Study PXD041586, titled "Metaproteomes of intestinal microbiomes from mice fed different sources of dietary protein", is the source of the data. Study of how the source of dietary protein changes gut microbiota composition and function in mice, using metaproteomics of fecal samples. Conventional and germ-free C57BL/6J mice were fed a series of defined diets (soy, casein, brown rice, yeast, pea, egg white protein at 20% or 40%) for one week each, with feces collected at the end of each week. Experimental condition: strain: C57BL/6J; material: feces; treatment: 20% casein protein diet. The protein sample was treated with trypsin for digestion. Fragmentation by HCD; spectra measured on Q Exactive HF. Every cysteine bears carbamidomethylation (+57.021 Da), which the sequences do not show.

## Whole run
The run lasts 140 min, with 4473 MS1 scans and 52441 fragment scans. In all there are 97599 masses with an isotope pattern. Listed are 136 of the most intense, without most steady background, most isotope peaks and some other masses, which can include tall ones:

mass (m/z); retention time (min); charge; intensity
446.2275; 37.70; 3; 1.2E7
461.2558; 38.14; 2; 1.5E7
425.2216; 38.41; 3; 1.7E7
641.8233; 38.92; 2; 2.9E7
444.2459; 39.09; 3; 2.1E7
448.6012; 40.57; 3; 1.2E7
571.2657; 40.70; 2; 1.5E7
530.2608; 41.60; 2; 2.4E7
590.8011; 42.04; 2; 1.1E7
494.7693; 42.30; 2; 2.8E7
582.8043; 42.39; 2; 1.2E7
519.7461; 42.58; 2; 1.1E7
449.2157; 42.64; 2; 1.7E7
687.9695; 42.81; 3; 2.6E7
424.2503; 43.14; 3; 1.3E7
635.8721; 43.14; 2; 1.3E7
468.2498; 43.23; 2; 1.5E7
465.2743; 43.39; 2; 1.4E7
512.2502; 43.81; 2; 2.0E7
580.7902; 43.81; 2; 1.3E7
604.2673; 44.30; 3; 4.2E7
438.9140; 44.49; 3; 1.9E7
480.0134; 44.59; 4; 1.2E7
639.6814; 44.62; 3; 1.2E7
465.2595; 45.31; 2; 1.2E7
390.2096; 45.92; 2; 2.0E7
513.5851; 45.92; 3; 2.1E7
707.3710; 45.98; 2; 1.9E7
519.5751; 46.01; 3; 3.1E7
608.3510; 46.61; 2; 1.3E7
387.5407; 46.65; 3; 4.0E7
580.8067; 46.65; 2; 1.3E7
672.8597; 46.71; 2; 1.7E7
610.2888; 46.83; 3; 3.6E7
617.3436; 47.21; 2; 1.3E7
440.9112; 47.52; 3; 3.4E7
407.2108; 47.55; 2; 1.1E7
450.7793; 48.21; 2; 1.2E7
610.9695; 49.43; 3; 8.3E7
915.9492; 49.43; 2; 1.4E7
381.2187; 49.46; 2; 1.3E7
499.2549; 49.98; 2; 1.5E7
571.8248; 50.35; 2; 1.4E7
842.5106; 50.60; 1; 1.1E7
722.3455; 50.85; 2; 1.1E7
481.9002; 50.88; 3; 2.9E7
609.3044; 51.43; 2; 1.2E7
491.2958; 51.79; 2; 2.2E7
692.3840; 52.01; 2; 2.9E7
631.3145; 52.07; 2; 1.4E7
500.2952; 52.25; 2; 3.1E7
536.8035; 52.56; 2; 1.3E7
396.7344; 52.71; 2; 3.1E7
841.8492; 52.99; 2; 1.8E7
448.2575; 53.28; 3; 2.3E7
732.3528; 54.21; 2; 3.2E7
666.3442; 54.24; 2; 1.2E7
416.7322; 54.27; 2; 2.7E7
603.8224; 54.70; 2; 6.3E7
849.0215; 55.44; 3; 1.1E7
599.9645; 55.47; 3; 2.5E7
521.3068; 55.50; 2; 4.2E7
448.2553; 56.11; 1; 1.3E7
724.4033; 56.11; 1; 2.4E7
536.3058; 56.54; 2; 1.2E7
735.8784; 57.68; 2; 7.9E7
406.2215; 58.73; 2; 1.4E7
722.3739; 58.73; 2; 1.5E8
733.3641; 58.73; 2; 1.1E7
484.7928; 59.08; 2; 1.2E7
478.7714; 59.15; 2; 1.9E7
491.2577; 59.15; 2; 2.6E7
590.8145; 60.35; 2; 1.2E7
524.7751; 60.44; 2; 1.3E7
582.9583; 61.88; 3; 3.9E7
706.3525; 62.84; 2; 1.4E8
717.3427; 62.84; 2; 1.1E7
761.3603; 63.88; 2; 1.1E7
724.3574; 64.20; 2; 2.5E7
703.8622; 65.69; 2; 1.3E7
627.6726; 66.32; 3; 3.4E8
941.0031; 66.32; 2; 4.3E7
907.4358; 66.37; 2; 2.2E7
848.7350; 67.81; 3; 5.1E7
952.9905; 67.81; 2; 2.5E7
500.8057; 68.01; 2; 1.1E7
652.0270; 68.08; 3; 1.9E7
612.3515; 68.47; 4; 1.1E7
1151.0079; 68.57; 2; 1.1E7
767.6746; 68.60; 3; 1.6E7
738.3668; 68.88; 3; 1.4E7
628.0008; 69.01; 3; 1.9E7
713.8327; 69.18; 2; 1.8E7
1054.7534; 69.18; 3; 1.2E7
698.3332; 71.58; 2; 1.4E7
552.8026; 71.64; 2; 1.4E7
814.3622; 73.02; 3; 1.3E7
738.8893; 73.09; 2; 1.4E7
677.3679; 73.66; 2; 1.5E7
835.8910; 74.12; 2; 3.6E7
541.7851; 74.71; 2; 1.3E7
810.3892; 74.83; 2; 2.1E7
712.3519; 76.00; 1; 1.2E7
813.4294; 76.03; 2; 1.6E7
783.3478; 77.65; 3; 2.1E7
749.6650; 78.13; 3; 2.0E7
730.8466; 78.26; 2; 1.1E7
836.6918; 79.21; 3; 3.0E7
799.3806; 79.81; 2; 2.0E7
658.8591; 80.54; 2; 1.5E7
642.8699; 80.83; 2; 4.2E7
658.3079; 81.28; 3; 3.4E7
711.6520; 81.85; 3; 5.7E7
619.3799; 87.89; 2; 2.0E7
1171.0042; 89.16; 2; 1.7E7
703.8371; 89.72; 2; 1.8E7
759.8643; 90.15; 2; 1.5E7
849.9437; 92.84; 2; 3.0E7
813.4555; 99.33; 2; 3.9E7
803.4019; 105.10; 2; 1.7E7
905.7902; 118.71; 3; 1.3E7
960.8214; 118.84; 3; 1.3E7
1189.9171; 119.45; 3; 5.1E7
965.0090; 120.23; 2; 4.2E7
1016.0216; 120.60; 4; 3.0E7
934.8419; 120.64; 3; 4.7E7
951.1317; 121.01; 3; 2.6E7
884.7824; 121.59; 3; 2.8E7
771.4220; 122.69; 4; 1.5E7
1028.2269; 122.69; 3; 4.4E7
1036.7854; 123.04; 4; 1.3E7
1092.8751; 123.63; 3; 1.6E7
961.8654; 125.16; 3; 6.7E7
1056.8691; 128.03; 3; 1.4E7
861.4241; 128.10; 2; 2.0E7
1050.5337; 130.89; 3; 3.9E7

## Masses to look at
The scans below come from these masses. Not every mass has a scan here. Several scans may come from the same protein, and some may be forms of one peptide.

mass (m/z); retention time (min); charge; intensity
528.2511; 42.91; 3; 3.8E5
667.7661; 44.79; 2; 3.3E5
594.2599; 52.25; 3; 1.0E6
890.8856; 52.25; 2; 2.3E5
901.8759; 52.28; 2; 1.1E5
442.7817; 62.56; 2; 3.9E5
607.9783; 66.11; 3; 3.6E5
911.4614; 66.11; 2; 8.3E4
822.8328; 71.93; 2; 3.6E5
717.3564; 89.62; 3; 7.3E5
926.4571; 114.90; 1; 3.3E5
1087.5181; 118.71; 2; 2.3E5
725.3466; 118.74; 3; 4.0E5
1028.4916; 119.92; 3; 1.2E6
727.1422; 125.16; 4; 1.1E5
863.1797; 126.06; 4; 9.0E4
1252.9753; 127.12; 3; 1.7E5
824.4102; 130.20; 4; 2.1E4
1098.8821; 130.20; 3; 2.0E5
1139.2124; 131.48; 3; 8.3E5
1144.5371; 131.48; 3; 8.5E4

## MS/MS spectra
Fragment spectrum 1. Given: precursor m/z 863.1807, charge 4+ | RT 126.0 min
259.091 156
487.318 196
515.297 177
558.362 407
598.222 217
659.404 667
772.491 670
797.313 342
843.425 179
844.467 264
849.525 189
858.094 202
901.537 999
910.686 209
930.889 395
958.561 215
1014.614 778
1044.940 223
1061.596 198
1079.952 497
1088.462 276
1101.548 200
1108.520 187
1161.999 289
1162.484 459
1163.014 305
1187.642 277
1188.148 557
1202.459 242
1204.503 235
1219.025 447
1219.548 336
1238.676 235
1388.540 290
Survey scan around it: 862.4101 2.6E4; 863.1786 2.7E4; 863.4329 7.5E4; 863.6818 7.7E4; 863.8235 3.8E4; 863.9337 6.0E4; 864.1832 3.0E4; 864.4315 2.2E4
What each peak is: y4 487.318; y5 558.362; y6 659.404; y7 772.491; y8 901.537; y9 1014.614; b5 598.222; b7 797.313; b10 1202.459; b11 1388.540; b15²⁺ 930.889; b17²⁺ 1044.940; b18²⁺ 1088.462; b19²⁺ 1161.999; b18-NH3²⁺ 1079.952; EE internal 259.091
Hits: {"HEEMAQAFEEWNKTELDSFLIEITANILK": "confident"}
From: 6-phosphogluconate dehydrogenase, decarboxylating (Pgd, Q9DCD0, Mus musculus)

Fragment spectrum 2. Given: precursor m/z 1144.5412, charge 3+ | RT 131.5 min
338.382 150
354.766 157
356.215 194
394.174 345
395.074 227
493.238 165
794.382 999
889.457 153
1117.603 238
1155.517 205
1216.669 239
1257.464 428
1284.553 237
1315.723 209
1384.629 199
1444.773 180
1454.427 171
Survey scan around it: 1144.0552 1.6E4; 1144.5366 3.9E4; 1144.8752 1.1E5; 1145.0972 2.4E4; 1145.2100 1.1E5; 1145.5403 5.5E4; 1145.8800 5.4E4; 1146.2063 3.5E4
What each peak is: y3 394.174; y4 493.238; y7 794.382; y10 1155.517; y11 1284.553; b10 1257.464; LLE internal 356.215
Hits: {"QCDDFVAEYEPLLLEILVEVM(+15.99)DPGFVCSK": "possible"}
From: Prosaposin (Psap, Q61207, Mus musculus), if the peptide is right

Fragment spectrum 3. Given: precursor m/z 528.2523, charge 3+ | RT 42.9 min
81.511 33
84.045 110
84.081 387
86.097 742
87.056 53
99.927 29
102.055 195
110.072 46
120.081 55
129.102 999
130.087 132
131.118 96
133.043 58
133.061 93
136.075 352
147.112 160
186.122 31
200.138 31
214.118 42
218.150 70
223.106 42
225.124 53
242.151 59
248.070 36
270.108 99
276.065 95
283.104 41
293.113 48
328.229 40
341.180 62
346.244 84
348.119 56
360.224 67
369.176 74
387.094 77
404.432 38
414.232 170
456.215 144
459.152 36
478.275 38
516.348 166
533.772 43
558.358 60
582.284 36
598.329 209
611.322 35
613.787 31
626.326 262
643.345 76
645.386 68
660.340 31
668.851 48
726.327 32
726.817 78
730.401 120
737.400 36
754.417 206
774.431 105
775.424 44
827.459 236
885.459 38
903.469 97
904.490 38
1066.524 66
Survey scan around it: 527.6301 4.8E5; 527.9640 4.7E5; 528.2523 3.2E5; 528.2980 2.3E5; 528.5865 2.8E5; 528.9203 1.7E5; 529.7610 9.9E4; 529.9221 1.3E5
What each peak is: y1 147.112; y2 218.150; y3 346.244; y5 516.348; y6 645.386; y7 774.431; y8 903.469; y9²⁺ 533.772; y10²⁺ 613.787; b2 242.151; y1-H2O 129.102; y1-NH3 130.087; y2-H2O 200.138; y8-H2O 885.459; y12-H2O²⁺ 726.327; y12-NH3²⁺ 726.817; b2-NH3 225.124; immonium E-H2O 84.045; immonium K-NH3 84.081; immonium L/I 86.097; immonium E 102.055; immonium C(cam) 133.043; immonium Y 136.075
Hits: {"IQDCYEEEGLKAK": "confident"}
From: Secretoglobin family 2B member 2 (Scgb2b2, Q6UGQ3, Mus musculus)

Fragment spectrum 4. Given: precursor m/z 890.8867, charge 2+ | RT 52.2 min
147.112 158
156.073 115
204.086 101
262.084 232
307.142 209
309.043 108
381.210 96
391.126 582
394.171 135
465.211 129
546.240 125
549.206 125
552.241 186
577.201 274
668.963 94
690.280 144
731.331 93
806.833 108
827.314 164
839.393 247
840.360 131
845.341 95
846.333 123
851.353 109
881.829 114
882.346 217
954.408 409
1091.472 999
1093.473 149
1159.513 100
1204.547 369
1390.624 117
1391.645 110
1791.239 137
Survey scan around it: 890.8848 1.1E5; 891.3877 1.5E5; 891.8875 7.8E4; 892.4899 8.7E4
What each peak is: y1 147.112; y2 307.142; y3 394.171; y4 465.211; y5 552.241; y8 839.393; y9 954.408; y10 1091.472; y10²⁺ 546.240; y11 1204.547; y12 1390.624; y14²⁺ 840.360; b2 262.084; b3 391.126; b4 577.201; b5 690.280; a4 549.206
Hits: {"TCEWIHDSSLSASCK": "confident"}
From: Prosaposin (Psap, Q61207, Mus musculus)

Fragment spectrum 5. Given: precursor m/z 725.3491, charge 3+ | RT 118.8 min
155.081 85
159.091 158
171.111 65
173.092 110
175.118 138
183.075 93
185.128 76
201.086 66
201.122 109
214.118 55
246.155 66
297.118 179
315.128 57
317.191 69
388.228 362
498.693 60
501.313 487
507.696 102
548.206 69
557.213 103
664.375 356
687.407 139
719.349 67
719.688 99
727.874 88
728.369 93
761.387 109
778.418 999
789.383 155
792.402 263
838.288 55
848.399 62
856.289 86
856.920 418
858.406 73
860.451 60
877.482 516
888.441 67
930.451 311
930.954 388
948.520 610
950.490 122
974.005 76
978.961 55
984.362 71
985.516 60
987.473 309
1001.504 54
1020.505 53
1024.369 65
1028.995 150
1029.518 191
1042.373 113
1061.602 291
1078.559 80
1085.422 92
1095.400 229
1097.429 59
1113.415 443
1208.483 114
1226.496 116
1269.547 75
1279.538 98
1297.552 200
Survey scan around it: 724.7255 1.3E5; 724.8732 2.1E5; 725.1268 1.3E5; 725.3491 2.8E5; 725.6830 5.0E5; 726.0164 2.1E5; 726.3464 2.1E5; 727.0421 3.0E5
What each peak is: y1 175.118; y2 246.155; y3 317.191; y4 388.228; y5 501.313; y6 664.375; y7 778.418; y8 877.482; y9 948.520; y10 1061.602; y14²⁺ 792.402; y15²⁺ 856.920; y16²⁺ 930.451; y17²⁺ 987.473; b2 201.086; b3 315.128; b8 1042.373; b9 1113.415; b10 1226.496; b11 1297.552; y7-NH3 761.387; y8-NH3 860.451; y15-NH3²⁺ 848.399; y17-NH3²⁺ 978.961; b2-H2O 183.075; b3-H2O 297.118; b7-H2O 838.288; b8-H2O 1024.369; b9-H2O 1095.400; b10-H2O 1208.483; b11-H2O 1279.538; a2 173.092; a9 1085.422; a11 1269.547; precursor-H2O³⁺ 719.349; AV internal 171.111; AI internal 185.128; VN internal 214.118; immonium W 159.091; precursor-H2O³⁺ 13C 719.688; y16²⁺ 13C 930.954
Hits: {"EANFEENWAIAVNYLAAAR plus a sodium ion in place of a proton (+21.982 Da), site not determined": "probable"}
From: Protein LEG1 homolog (Leg1, Q8C6C9, Mus musculus)

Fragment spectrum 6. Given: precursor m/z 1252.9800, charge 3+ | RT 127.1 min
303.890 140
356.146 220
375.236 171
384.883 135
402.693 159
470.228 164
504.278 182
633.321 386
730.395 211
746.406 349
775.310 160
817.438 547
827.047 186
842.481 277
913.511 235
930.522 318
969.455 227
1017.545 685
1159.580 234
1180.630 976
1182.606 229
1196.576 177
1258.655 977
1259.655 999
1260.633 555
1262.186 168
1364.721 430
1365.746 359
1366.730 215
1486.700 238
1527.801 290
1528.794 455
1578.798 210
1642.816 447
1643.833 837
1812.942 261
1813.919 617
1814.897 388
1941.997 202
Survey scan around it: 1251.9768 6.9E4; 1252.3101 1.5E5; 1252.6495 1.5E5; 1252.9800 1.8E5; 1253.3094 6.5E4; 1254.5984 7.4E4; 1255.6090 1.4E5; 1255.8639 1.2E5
What each peak is: y3 375.236; y4 504.278; y5 633.321; y6 746.406; y7 817.438; y8 930.522; y9 1017.545; y10 1180.630; y12 1364.721; y13 1527.801; y14 1642.816; y16 1812.942; b8 842.481; b9 913.511; b11 1159.580; b12 1258.655; b17 1813.919; b19 1941.997; PEE internal 356.146; b12 13C 1259.655; y13 13C 1528.794; y14 13C 1643.833
Hits: {"KMGELGLLAMDVPEELSGAGLDYLAYSIALEEISR via the M+3 peak": "confident"}
From: Short-chain specific acyl-CoA dehydrogenase, mitochondrial (Acads, Q07417, Mus musculus)

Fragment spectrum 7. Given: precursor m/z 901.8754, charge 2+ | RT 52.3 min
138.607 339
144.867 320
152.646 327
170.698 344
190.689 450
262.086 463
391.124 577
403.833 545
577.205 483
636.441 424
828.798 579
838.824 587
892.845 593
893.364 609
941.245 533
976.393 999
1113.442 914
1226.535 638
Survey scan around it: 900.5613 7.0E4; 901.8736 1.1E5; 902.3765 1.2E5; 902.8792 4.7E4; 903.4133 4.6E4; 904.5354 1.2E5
What each peak is: y9 976.393; y10 1113.442; y11 1226.535; b2 262.086; b3 391.124; b4 577.205; precursor-NH3²⁺ 893.364
Hits: {"TCEWIHDSSLSASCK + a sodium ion in place of a proton (+21.982 Da) (site open)": "possible"}
From: Prosaposin (Psap, Q61207, Mus musculus), if the peptide is right

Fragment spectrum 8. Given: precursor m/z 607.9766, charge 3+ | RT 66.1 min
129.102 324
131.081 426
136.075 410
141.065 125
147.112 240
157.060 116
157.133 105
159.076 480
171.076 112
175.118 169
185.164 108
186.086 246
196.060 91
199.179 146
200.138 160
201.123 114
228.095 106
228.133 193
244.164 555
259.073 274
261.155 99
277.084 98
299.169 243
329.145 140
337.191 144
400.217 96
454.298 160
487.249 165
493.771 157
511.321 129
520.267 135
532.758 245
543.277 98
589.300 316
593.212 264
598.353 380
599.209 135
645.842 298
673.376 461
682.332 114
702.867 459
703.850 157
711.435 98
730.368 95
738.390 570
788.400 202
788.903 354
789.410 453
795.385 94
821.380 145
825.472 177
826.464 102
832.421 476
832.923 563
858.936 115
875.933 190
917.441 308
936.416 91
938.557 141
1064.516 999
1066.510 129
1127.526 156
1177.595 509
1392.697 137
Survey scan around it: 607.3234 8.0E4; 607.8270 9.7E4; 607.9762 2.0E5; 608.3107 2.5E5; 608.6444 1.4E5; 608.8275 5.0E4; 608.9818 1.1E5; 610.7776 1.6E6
What each peak is: y1 147.112; y2 244.164; y5 673.376; y5²⁺ 337.191; y6 788.400; y7 917.441; y8 1064.516; y8²⁺ 532.758; y9 1177.595; y9²⁺ 589.300; y10²⁺ 645.842; y11²⁺ 702.867; y12²⁺ 738.390; y13²⁺ 788.903; y14²⁺ 832.421; y15²⁺ 875.933; b2 159.076; y1-H2O 129.102; b2-H2O 141.065; b3-H2O 228.095; b4-H2O 329.145; a2 131.081; AN internal 186.086; NL-CO internal 200.138; NL internal 228.133; ANL internal 299.169; TANL internal 400.217; y13²⁺ 13C 789.410; y14²⁺ 13C 832.923
Hits: {"ASSTANLIFEDCRIPK": "confident"}
From: Short-chain specific acyl-CoA dehydrogenase, mitochondrial (Acads, Q07417, Mus musculus)

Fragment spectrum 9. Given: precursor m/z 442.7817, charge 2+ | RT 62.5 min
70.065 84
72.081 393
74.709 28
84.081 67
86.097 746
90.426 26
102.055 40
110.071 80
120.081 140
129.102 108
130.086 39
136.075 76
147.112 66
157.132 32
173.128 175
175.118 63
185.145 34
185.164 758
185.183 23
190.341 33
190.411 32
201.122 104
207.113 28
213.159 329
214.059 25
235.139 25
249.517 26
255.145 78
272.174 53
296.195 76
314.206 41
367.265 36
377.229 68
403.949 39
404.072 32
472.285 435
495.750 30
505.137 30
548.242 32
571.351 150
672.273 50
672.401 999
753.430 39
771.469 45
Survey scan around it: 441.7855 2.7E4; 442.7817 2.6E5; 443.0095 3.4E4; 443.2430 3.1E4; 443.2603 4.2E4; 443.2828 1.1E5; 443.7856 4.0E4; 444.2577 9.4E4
What each peak is: y1 175.118; y2 272.174; y4 472.285; y5 571.351; y6 672.401; y7 771.469; b2 213.159; b3 314.206; y2-NH3 255.145; y7-H2O²⁺ 377.229; b3-H2O 296.195; a2 185.164; VT-CO internal 173.128; VT internal 201.122; immonium P 70.065; immonium V 72.081; immonium L/I 86.097
Hits: {"IVTVSLPR": "confident"}
From: Uncharacterized protein (LOC100782113, I1K9R7, Glycine max)

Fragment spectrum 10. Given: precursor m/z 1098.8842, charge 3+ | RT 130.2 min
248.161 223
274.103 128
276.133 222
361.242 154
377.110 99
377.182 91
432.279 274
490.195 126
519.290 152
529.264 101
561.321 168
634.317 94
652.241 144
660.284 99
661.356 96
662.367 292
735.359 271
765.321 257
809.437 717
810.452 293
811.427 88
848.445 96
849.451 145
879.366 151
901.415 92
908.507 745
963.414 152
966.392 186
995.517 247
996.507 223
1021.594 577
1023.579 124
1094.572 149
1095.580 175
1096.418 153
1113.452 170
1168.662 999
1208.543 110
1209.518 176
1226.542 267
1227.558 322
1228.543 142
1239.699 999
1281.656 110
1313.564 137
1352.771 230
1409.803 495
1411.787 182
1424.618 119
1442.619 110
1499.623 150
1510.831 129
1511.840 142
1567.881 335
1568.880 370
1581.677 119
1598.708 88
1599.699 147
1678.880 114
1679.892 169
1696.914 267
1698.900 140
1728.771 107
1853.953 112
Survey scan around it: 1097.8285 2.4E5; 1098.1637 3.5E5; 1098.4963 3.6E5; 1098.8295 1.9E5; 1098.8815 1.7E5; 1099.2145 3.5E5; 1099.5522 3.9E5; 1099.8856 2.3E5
What each peak is: y2 248.161; y3 361.242; y4 432.279; y5 561.321; y6 662.367; y7 809.437; y8 908.507; y9 1021.594; y10 1168.662; y11 1239.699; y12 1352.771; y13 1409.803; y14 1510.831; y15 1567.881; y16 1696.914; b2 276.133; b3 377.182; b5 652.241; b6 765.321; b7 879.366; b8 966.392; b9 1113.452; b10 1226.542; b11 1313.564; b12 1442.619; b13 1499.623; b14 1598.708; y16-H2O 1678.880; y16-NH3 1679.892; b10-H2O 1208.543; b10-NH3 1209.518; b12-H2O 1424.618; b14-NH3 1581.677; SEG internal 274.103; TCD internal 377.110; TCDI internal 490.195; y14 13C 1511.840; y15 13C 1568.880; b14 13C 1599.699
Hits: {"FQTCDINSFLSEGVEGTGLAFIVFTEAITK": "confident"}
From: Sodium-dependent neutral amino acid transporter B(0)AT1 (Slc6a19, Q9D687, Mus musculus)

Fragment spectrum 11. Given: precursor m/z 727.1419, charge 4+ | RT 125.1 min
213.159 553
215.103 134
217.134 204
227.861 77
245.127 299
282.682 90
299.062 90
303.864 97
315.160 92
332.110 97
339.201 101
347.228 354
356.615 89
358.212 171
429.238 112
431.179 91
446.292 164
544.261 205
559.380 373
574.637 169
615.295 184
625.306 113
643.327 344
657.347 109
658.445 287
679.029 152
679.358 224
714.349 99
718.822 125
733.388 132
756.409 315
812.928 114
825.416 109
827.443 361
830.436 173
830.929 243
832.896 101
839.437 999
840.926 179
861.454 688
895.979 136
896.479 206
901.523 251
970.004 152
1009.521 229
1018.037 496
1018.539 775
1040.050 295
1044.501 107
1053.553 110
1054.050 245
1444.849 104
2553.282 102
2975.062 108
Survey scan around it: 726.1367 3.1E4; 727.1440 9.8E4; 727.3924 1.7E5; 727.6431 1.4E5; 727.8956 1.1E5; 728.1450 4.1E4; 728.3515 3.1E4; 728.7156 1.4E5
What each peak is: y3 347.228; y4 446.292; y5 559.380; y6 658.445; y8 901.523; y14²⁺ 812.928; y15²⁺ 861.454; y18²⁺ 1040.050; b2 213.159; b6 643.327; b7 756.409; b8 827.443; b6-H2O 625.306; b10-H2O 1053.553; PLQ internal 339.201; PFI internal 358.212
Hits: {"VLVDTDIAPFIPDFTPLQNEVLVSLK plus a sodium ion in place of a proton (+21.982 Da), site not determined": "possible"}
From: Protein LEG1 homolog (Leg1, Q8C6C9, Mus musculus), if the peptide is right

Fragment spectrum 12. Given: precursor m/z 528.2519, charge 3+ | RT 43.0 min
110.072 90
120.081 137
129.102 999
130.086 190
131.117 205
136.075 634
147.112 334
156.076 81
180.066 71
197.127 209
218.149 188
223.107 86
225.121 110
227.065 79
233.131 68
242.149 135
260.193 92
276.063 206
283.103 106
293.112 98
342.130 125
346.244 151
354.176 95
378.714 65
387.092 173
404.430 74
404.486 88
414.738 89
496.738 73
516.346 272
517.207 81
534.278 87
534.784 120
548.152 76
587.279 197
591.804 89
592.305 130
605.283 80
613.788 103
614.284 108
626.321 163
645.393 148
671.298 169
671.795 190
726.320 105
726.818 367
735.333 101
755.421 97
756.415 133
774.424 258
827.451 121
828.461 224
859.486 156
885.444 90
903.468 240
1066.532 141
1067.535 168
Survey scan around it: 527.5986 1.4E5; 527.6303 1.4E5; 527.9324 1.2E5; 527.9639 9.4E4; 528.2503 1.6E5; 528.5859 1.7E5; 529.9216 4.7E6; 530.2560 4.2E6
The same precursor as scan 3 and at about the same time. Shared peaks include scan 3's y1, y2, y3, y5, y6, y7, y8 and y10²⁺.
What each peak is: y1 147.112; y2 218.149; y3 346.244; y5 516.346; y6 645.393; y7 774.424; y8 903.468; y9 1066.532; y10²⁺ 613.788; y11²⁺ 671.298; y12²⁺ 735.333; b2 242.149; b4 517.207; y1-H2O 129.102; y1-NH3 130.086; y7-H2O 756.415; y7-H2O²⁺ 378.714; y10-NH3²⁺ 605.283; y12-H2O²⁺ 726.320; y12-NH3²⁺ 726.818; b2-NH3 225.121; DC internal 276.063; YE internal 293.112; immonium Y 136.075; y11²⁺ 13C 671.795; y9 13C 1067.535
Hits: {"IQDCYEEEGLKAK": "confident"}
From: Secretoglobin family 2B member 2 (Scgb2b2, Q6UGQ3, Mus musculus)

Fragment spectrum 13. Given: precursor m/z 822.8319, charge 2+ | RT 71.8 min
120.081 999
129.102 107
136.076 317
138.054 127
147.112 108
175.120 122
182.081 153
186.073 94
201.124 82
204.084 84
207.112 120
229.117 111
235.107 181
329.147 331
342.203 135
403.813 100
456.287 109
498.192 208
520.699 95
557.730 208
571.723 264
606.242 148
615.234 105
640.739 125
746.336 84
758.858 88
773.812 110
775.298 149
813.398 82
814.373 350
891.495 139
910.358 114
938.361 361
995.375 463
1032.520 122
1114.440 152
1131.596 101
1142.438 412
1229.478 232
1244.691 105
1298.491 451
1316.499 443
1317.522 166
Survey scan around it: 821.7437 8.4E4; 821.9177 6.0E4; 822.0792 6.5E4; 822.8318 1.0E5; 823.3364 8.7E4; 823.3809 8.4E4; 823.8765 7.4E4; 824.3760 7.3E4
What each peak is: y1 182.081; y2 329.147; b7 775.298; b8 938.361; b9 995.375; b9²⁺ 498.192; b10 1142.438; b10²⁺ 571.723; b11 1229.478; b11²⁺ 615.234; b12 1316.499; b11-H2O²⁺ 606.242; b12-H2O 1298.491; a8 910.358; a10 1114.440; FS-CO internal 207.112; FS internal 235.107; immonium F 120.081; immonium Y 136.076
Hits: {"RPSCCGGYGFSSFY": "confident"}
From: Keratin-associated protein 16-3 (Krtap16-3, Q8C1I6, Mus musculus) (or a close relative), a common contaminant

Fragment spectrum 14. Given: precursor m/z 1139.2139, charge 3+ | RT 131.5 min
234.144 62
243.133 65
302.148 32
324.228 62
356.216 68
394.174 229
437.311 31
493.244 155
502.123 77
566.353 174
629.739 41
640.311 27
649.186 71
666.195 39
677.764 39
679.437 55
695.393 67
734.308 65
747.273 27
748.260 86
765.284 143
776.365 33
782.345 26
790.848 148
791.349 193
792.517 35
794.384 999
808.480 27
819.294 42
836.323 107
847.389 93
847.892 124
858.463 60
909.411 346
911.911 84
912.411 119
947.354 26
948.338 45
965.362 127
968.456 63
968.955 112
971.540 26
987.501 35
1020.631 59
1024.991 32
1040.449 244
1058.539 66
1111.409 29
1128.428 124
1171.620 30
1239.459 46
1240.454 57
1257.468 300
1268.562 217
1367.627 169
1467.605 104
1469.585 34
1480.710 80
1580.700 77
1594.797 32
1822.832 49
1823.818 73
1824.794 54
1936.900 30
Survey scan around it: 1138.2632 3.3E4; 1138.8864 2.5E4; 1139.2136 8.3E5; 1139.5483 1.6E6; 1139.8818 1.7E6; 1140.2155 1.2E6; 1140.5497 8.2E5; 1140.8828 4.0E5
What each peak is: y2 234.144; y3 394.174; y4 493.244; y5 640.311; y7 794.384; y8 909.411; y9 1040.449; y11 1268.562; y12 1367.627; y13 1480.710; b6 765.284; b7 836.323; b8 965.362; b9 1128.428; b10 1257.468; b12 1467.605; b13 1580.700; b4-NH3 502.123; b5-NH3 649.186; b6-H2O 747.273; b6-NH3 748.260; b7-NH3 819.294; b8-H2O 947.354; b8-NH3 948.338; b9-NH3 1111.409; b10-H2O 1239.459; b10-NH3 1240.454; LE internal 243.133; PGF internal 302.148; PLL internal 324.228; LLE internal 356.216; PLLL internal 437.311; PLLLE internal 566.353; PLLLEI internal 679.437
Hits: {"QCDDFVAEYEPLLLEILVEVMDPGFVCSK": "confident"}
From: Prosaposin (Psap, Q61207, Mus musculus)

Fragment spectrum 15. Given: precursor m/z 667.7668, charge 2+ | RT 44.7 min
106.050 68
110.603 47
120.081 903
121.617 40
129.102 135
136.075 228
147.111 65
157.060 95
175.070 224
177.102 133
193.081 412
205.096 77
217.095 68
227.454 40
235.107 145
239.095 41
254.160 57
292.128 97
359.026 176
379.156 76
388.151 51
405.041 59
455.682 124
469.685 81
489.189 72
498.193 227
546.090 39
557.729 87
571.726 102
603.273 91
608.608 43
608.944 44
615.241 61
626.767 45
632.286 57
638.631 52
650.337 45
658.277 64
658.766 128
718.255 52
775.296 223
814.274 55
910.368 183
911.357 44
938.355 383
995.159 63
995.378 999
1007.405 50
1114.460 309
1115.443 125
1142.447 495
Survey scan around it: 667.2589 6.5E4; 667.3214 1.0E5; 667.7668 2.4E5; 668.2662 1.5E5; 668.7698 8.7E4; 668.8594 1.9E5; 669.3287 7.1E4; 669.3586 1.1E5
Compared with scan 13, the neutral mass is about 310.13 Da lighter. Recurring here: scan 13's b7, b8, b9, b9²⁺, b10, b10²⁺ and b11²⁺.
What each peak is: y1 106.050; y2 193.081; b2 254.160; b7 775.296; b7²⁺ 388.151; b8 938.355; b8²⁺ 469.685; b9 995.378; b9²⁺ 498.193; b10 1142.447; b10²⁺ 571.726; b11²⁺ 615.241; y2-H2O 175.070; y4-H2O 379.156; b9-H2O²⁺ 489.189; a8 910.368; precursor-H2O²⁺ 658.766; GF-CO internal 177.102; GF internal 205.096; FS-H2O internal 217.095; FS internal 235.107; GFS internal 292.128; immonium F 120.081; immonium Y 136.075
Hits: {"RPSCCGGYGFSS": "confident"}
From: Keratin-associated protein 16-3 (Krtap16-3, Q8C1I6, Mus musculus) (or a close relative), a common contaminant

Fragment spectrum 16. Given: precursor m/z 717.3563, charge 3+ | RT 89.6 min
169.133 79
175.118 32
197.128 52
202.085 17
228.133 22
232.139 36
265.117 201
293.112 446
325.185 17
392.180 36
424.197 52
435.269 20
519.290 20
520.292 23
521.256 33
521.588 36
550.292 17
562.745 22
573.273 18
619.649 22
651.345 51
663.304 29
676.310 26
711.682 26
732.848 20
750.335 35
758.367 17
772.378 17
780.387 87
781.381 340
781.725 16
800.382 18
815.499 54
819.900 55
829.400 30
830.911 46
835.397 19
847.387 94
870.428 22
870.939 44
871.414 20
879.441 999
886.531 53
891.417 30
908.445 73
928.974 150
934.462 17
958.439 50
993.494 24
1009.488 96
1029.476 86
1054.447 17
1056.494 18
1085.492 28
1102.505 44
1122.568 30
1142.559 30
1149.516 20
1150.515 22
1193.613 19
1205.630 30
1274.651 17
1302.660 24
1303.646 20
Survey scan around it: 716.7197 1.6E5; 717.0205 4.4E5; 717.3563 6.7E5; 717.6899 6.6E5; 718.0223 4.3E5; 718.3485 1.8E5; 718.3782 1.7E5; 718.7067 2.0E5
What each peak is: y1 175.118; y16²⁺ 830.911; b16²⁺ 800.382; y9-NH3 934.462; y20-NH3²⁺ 1009.488
Hits: {"ISASEHLTAETGSSDLSSSLR via the M+2 peak": "possible"}
From: Kinesin-like protein KIF28P isoform X1 (kif28, A0AC58HQR7, Danio rerio), if the peptide is right

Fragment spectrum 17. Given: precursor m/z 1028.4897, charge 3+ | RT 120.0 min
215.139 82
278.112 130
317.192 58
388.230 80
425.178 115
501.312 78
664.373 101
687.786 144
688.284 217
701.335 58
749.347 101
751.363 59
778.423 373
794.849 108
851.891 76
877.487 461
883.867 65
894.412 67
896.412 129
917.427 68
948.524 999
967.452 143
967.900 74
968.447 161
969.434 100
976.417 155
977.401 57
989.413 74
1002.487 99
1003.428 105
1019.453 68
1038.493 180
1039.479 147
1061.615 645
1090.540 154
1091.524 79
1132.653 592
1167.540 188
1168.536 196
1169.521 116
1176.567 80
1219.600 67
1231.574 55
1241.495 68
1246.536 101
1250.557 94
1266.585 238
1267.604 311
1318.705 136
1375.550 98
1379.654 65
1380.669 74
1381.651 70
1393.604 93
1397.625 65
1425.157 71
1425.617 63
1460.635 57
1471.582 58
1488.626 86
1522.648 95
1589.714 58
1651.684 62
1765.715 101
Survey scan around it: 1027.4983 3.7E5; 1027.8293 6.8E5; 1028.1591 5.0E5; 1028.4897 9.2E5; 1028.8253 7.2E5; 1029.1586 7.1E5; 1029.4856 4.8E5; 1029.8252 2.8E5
Compared with scan 5, the neutral mass is about 909.42 Da heavier. The peaks in common include that scan's y3, y4, y5, y6, y7, y8, y9 and y10.
What each peak is: y3 317.192; y4 388.230; y5 501.312; y6 664.373; y7 778.423; y8 877.487; y9 948.524; y10 1061.615; y11 1132.653; y12 1318.705; b2 278.112; b3 425.178; b10 1246.536; b11 1393.604; b12 1522.648; b13 1651.684; b14 1765.715; b15²⁺ 976.417; b15-NH3²⁺ 967.900; b16-NH3²⁺ 1003.428
Hits: {"YNFYSEKEANFEENWAIAVNYLAAAR": "confident"}
From: Protein LEG1 homolog (Leg1, Q8C6C9, Mus musculus)

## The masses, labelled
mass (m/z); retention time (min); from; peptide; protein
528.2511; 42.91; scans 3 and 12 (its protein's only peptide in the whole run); IQDCYEEEGLKAK; Scgb2b2 (rests on one peptide)
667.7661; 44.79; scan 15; RPSCCGGYGFSS; Krtap16-3 (or a close relative), a contaminant
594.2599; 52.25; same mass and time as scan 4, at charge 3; TCEWIHDSSLSASCK; Psap
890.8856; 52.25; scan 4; TCEWIHDSSLSASCK; Psap
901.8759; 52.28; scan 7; TCEWIHDSSLSASCK + a sodium ion in place of a proton (+21.982 Da) (site open) (only a guess); Psap, if the peptide is right
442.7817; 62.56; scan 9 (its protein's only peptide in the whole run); IVTVSLPR; Uncharacterized protein (I1K9R7) (rests on one peptide)
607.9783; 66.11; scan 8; ASSTANLIFEDCRIPK; Acads
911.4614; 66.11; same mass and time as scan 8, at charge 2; ASSTANLIFEDCRIPK; Acads
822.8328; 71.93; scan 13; RPSCCGGYGFSSFY; Krtap16-3 (or a close relative), a contaminant
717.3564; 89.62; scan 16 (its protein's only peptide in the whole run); ISASEHLTAETGSSDLSSSLR via the M+2 peak (only a guess); kif28, if the peptide is right (rests on one peptide)
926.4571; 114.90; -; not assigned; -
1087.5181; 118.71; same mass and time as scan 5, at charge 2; EANFEENWAIAVNYLAAAR with a sodium ion in place of a proton (+21.982 Da) (unlocalised); Leg1
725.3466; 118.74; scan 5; EANFEENWAIAVNYLAAAR with a sodium ion in place of a proton (+21.982 Da) (unlocalised); Leg1
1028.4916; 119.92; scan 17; YNFYSEKEANFEENWAIAVNYLAAAR; Leg1
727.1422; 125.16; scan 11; VLVDTDIAPFIPDFTPLQNEVLVSLK with a sodium ion in place of a proton (+21.982 Da); the site is not settled (only a guess); Leg1, if the peptide is right
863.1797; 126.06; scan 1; HEEMAQAFEEWNKTELDSFLIEITANILK; Pgd
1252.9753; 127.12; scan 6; KMGELGLLAMDVPEELSGAGLDYLAYSIALEEISR via the M+3 peak; Acads
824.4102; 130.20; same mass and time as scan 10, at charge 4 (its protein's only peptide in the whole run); FQTCDINSFLSEGVEGTGLAFIVFTEAITK; Slc6a19 (rests on one peptide)
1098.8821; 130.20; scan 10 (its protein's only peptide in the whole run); FQTCDINSFLSEGVEGTGLAFIVFTEAITK; Slc6a19 (rests on one peptide)
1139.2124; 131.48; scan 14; QCDDFVAEYEPLLLEILVEVMDPGFVCSK; Psap
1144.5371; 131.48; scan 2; QCDDFVAEYEPLLLEILVEVM(+15.99)DPGFVCSK (uncertain); Psap, if the peptide is right

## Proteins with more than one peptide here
- Scans 4 and 14: 2 peptides of Prosaposin (Psap, Q61207, Mus musculus). These scans cover residues 93-107 and 483-511 of its 557 residues. Scans 2 and 7 may belong here too.
- Scans 5 and 17: 2 peptides of Protein LEG1 homolog (Leg1, Q8C6C9, Mus musculus). These scans cover residues 226-251 of its 337 residues. Scan 11 may belong here too.
- Scans 6 and 8: 2 peptides of Short-chain specific acyl-CoA dehydrogenase, mitochondrial (Acads, Q07417, Mus musculus). These scans cover residues 73-107 and 235-250 of its 412 residues.
- Scans 13 and 15: 2 peptides of Keratin-associated protein 16-3 (Krtap16-3, Q8C1I6, Mus musculus), a common contaminant. These scans cover residues 73-86 of its 86 residues. Each could also come from a close relative.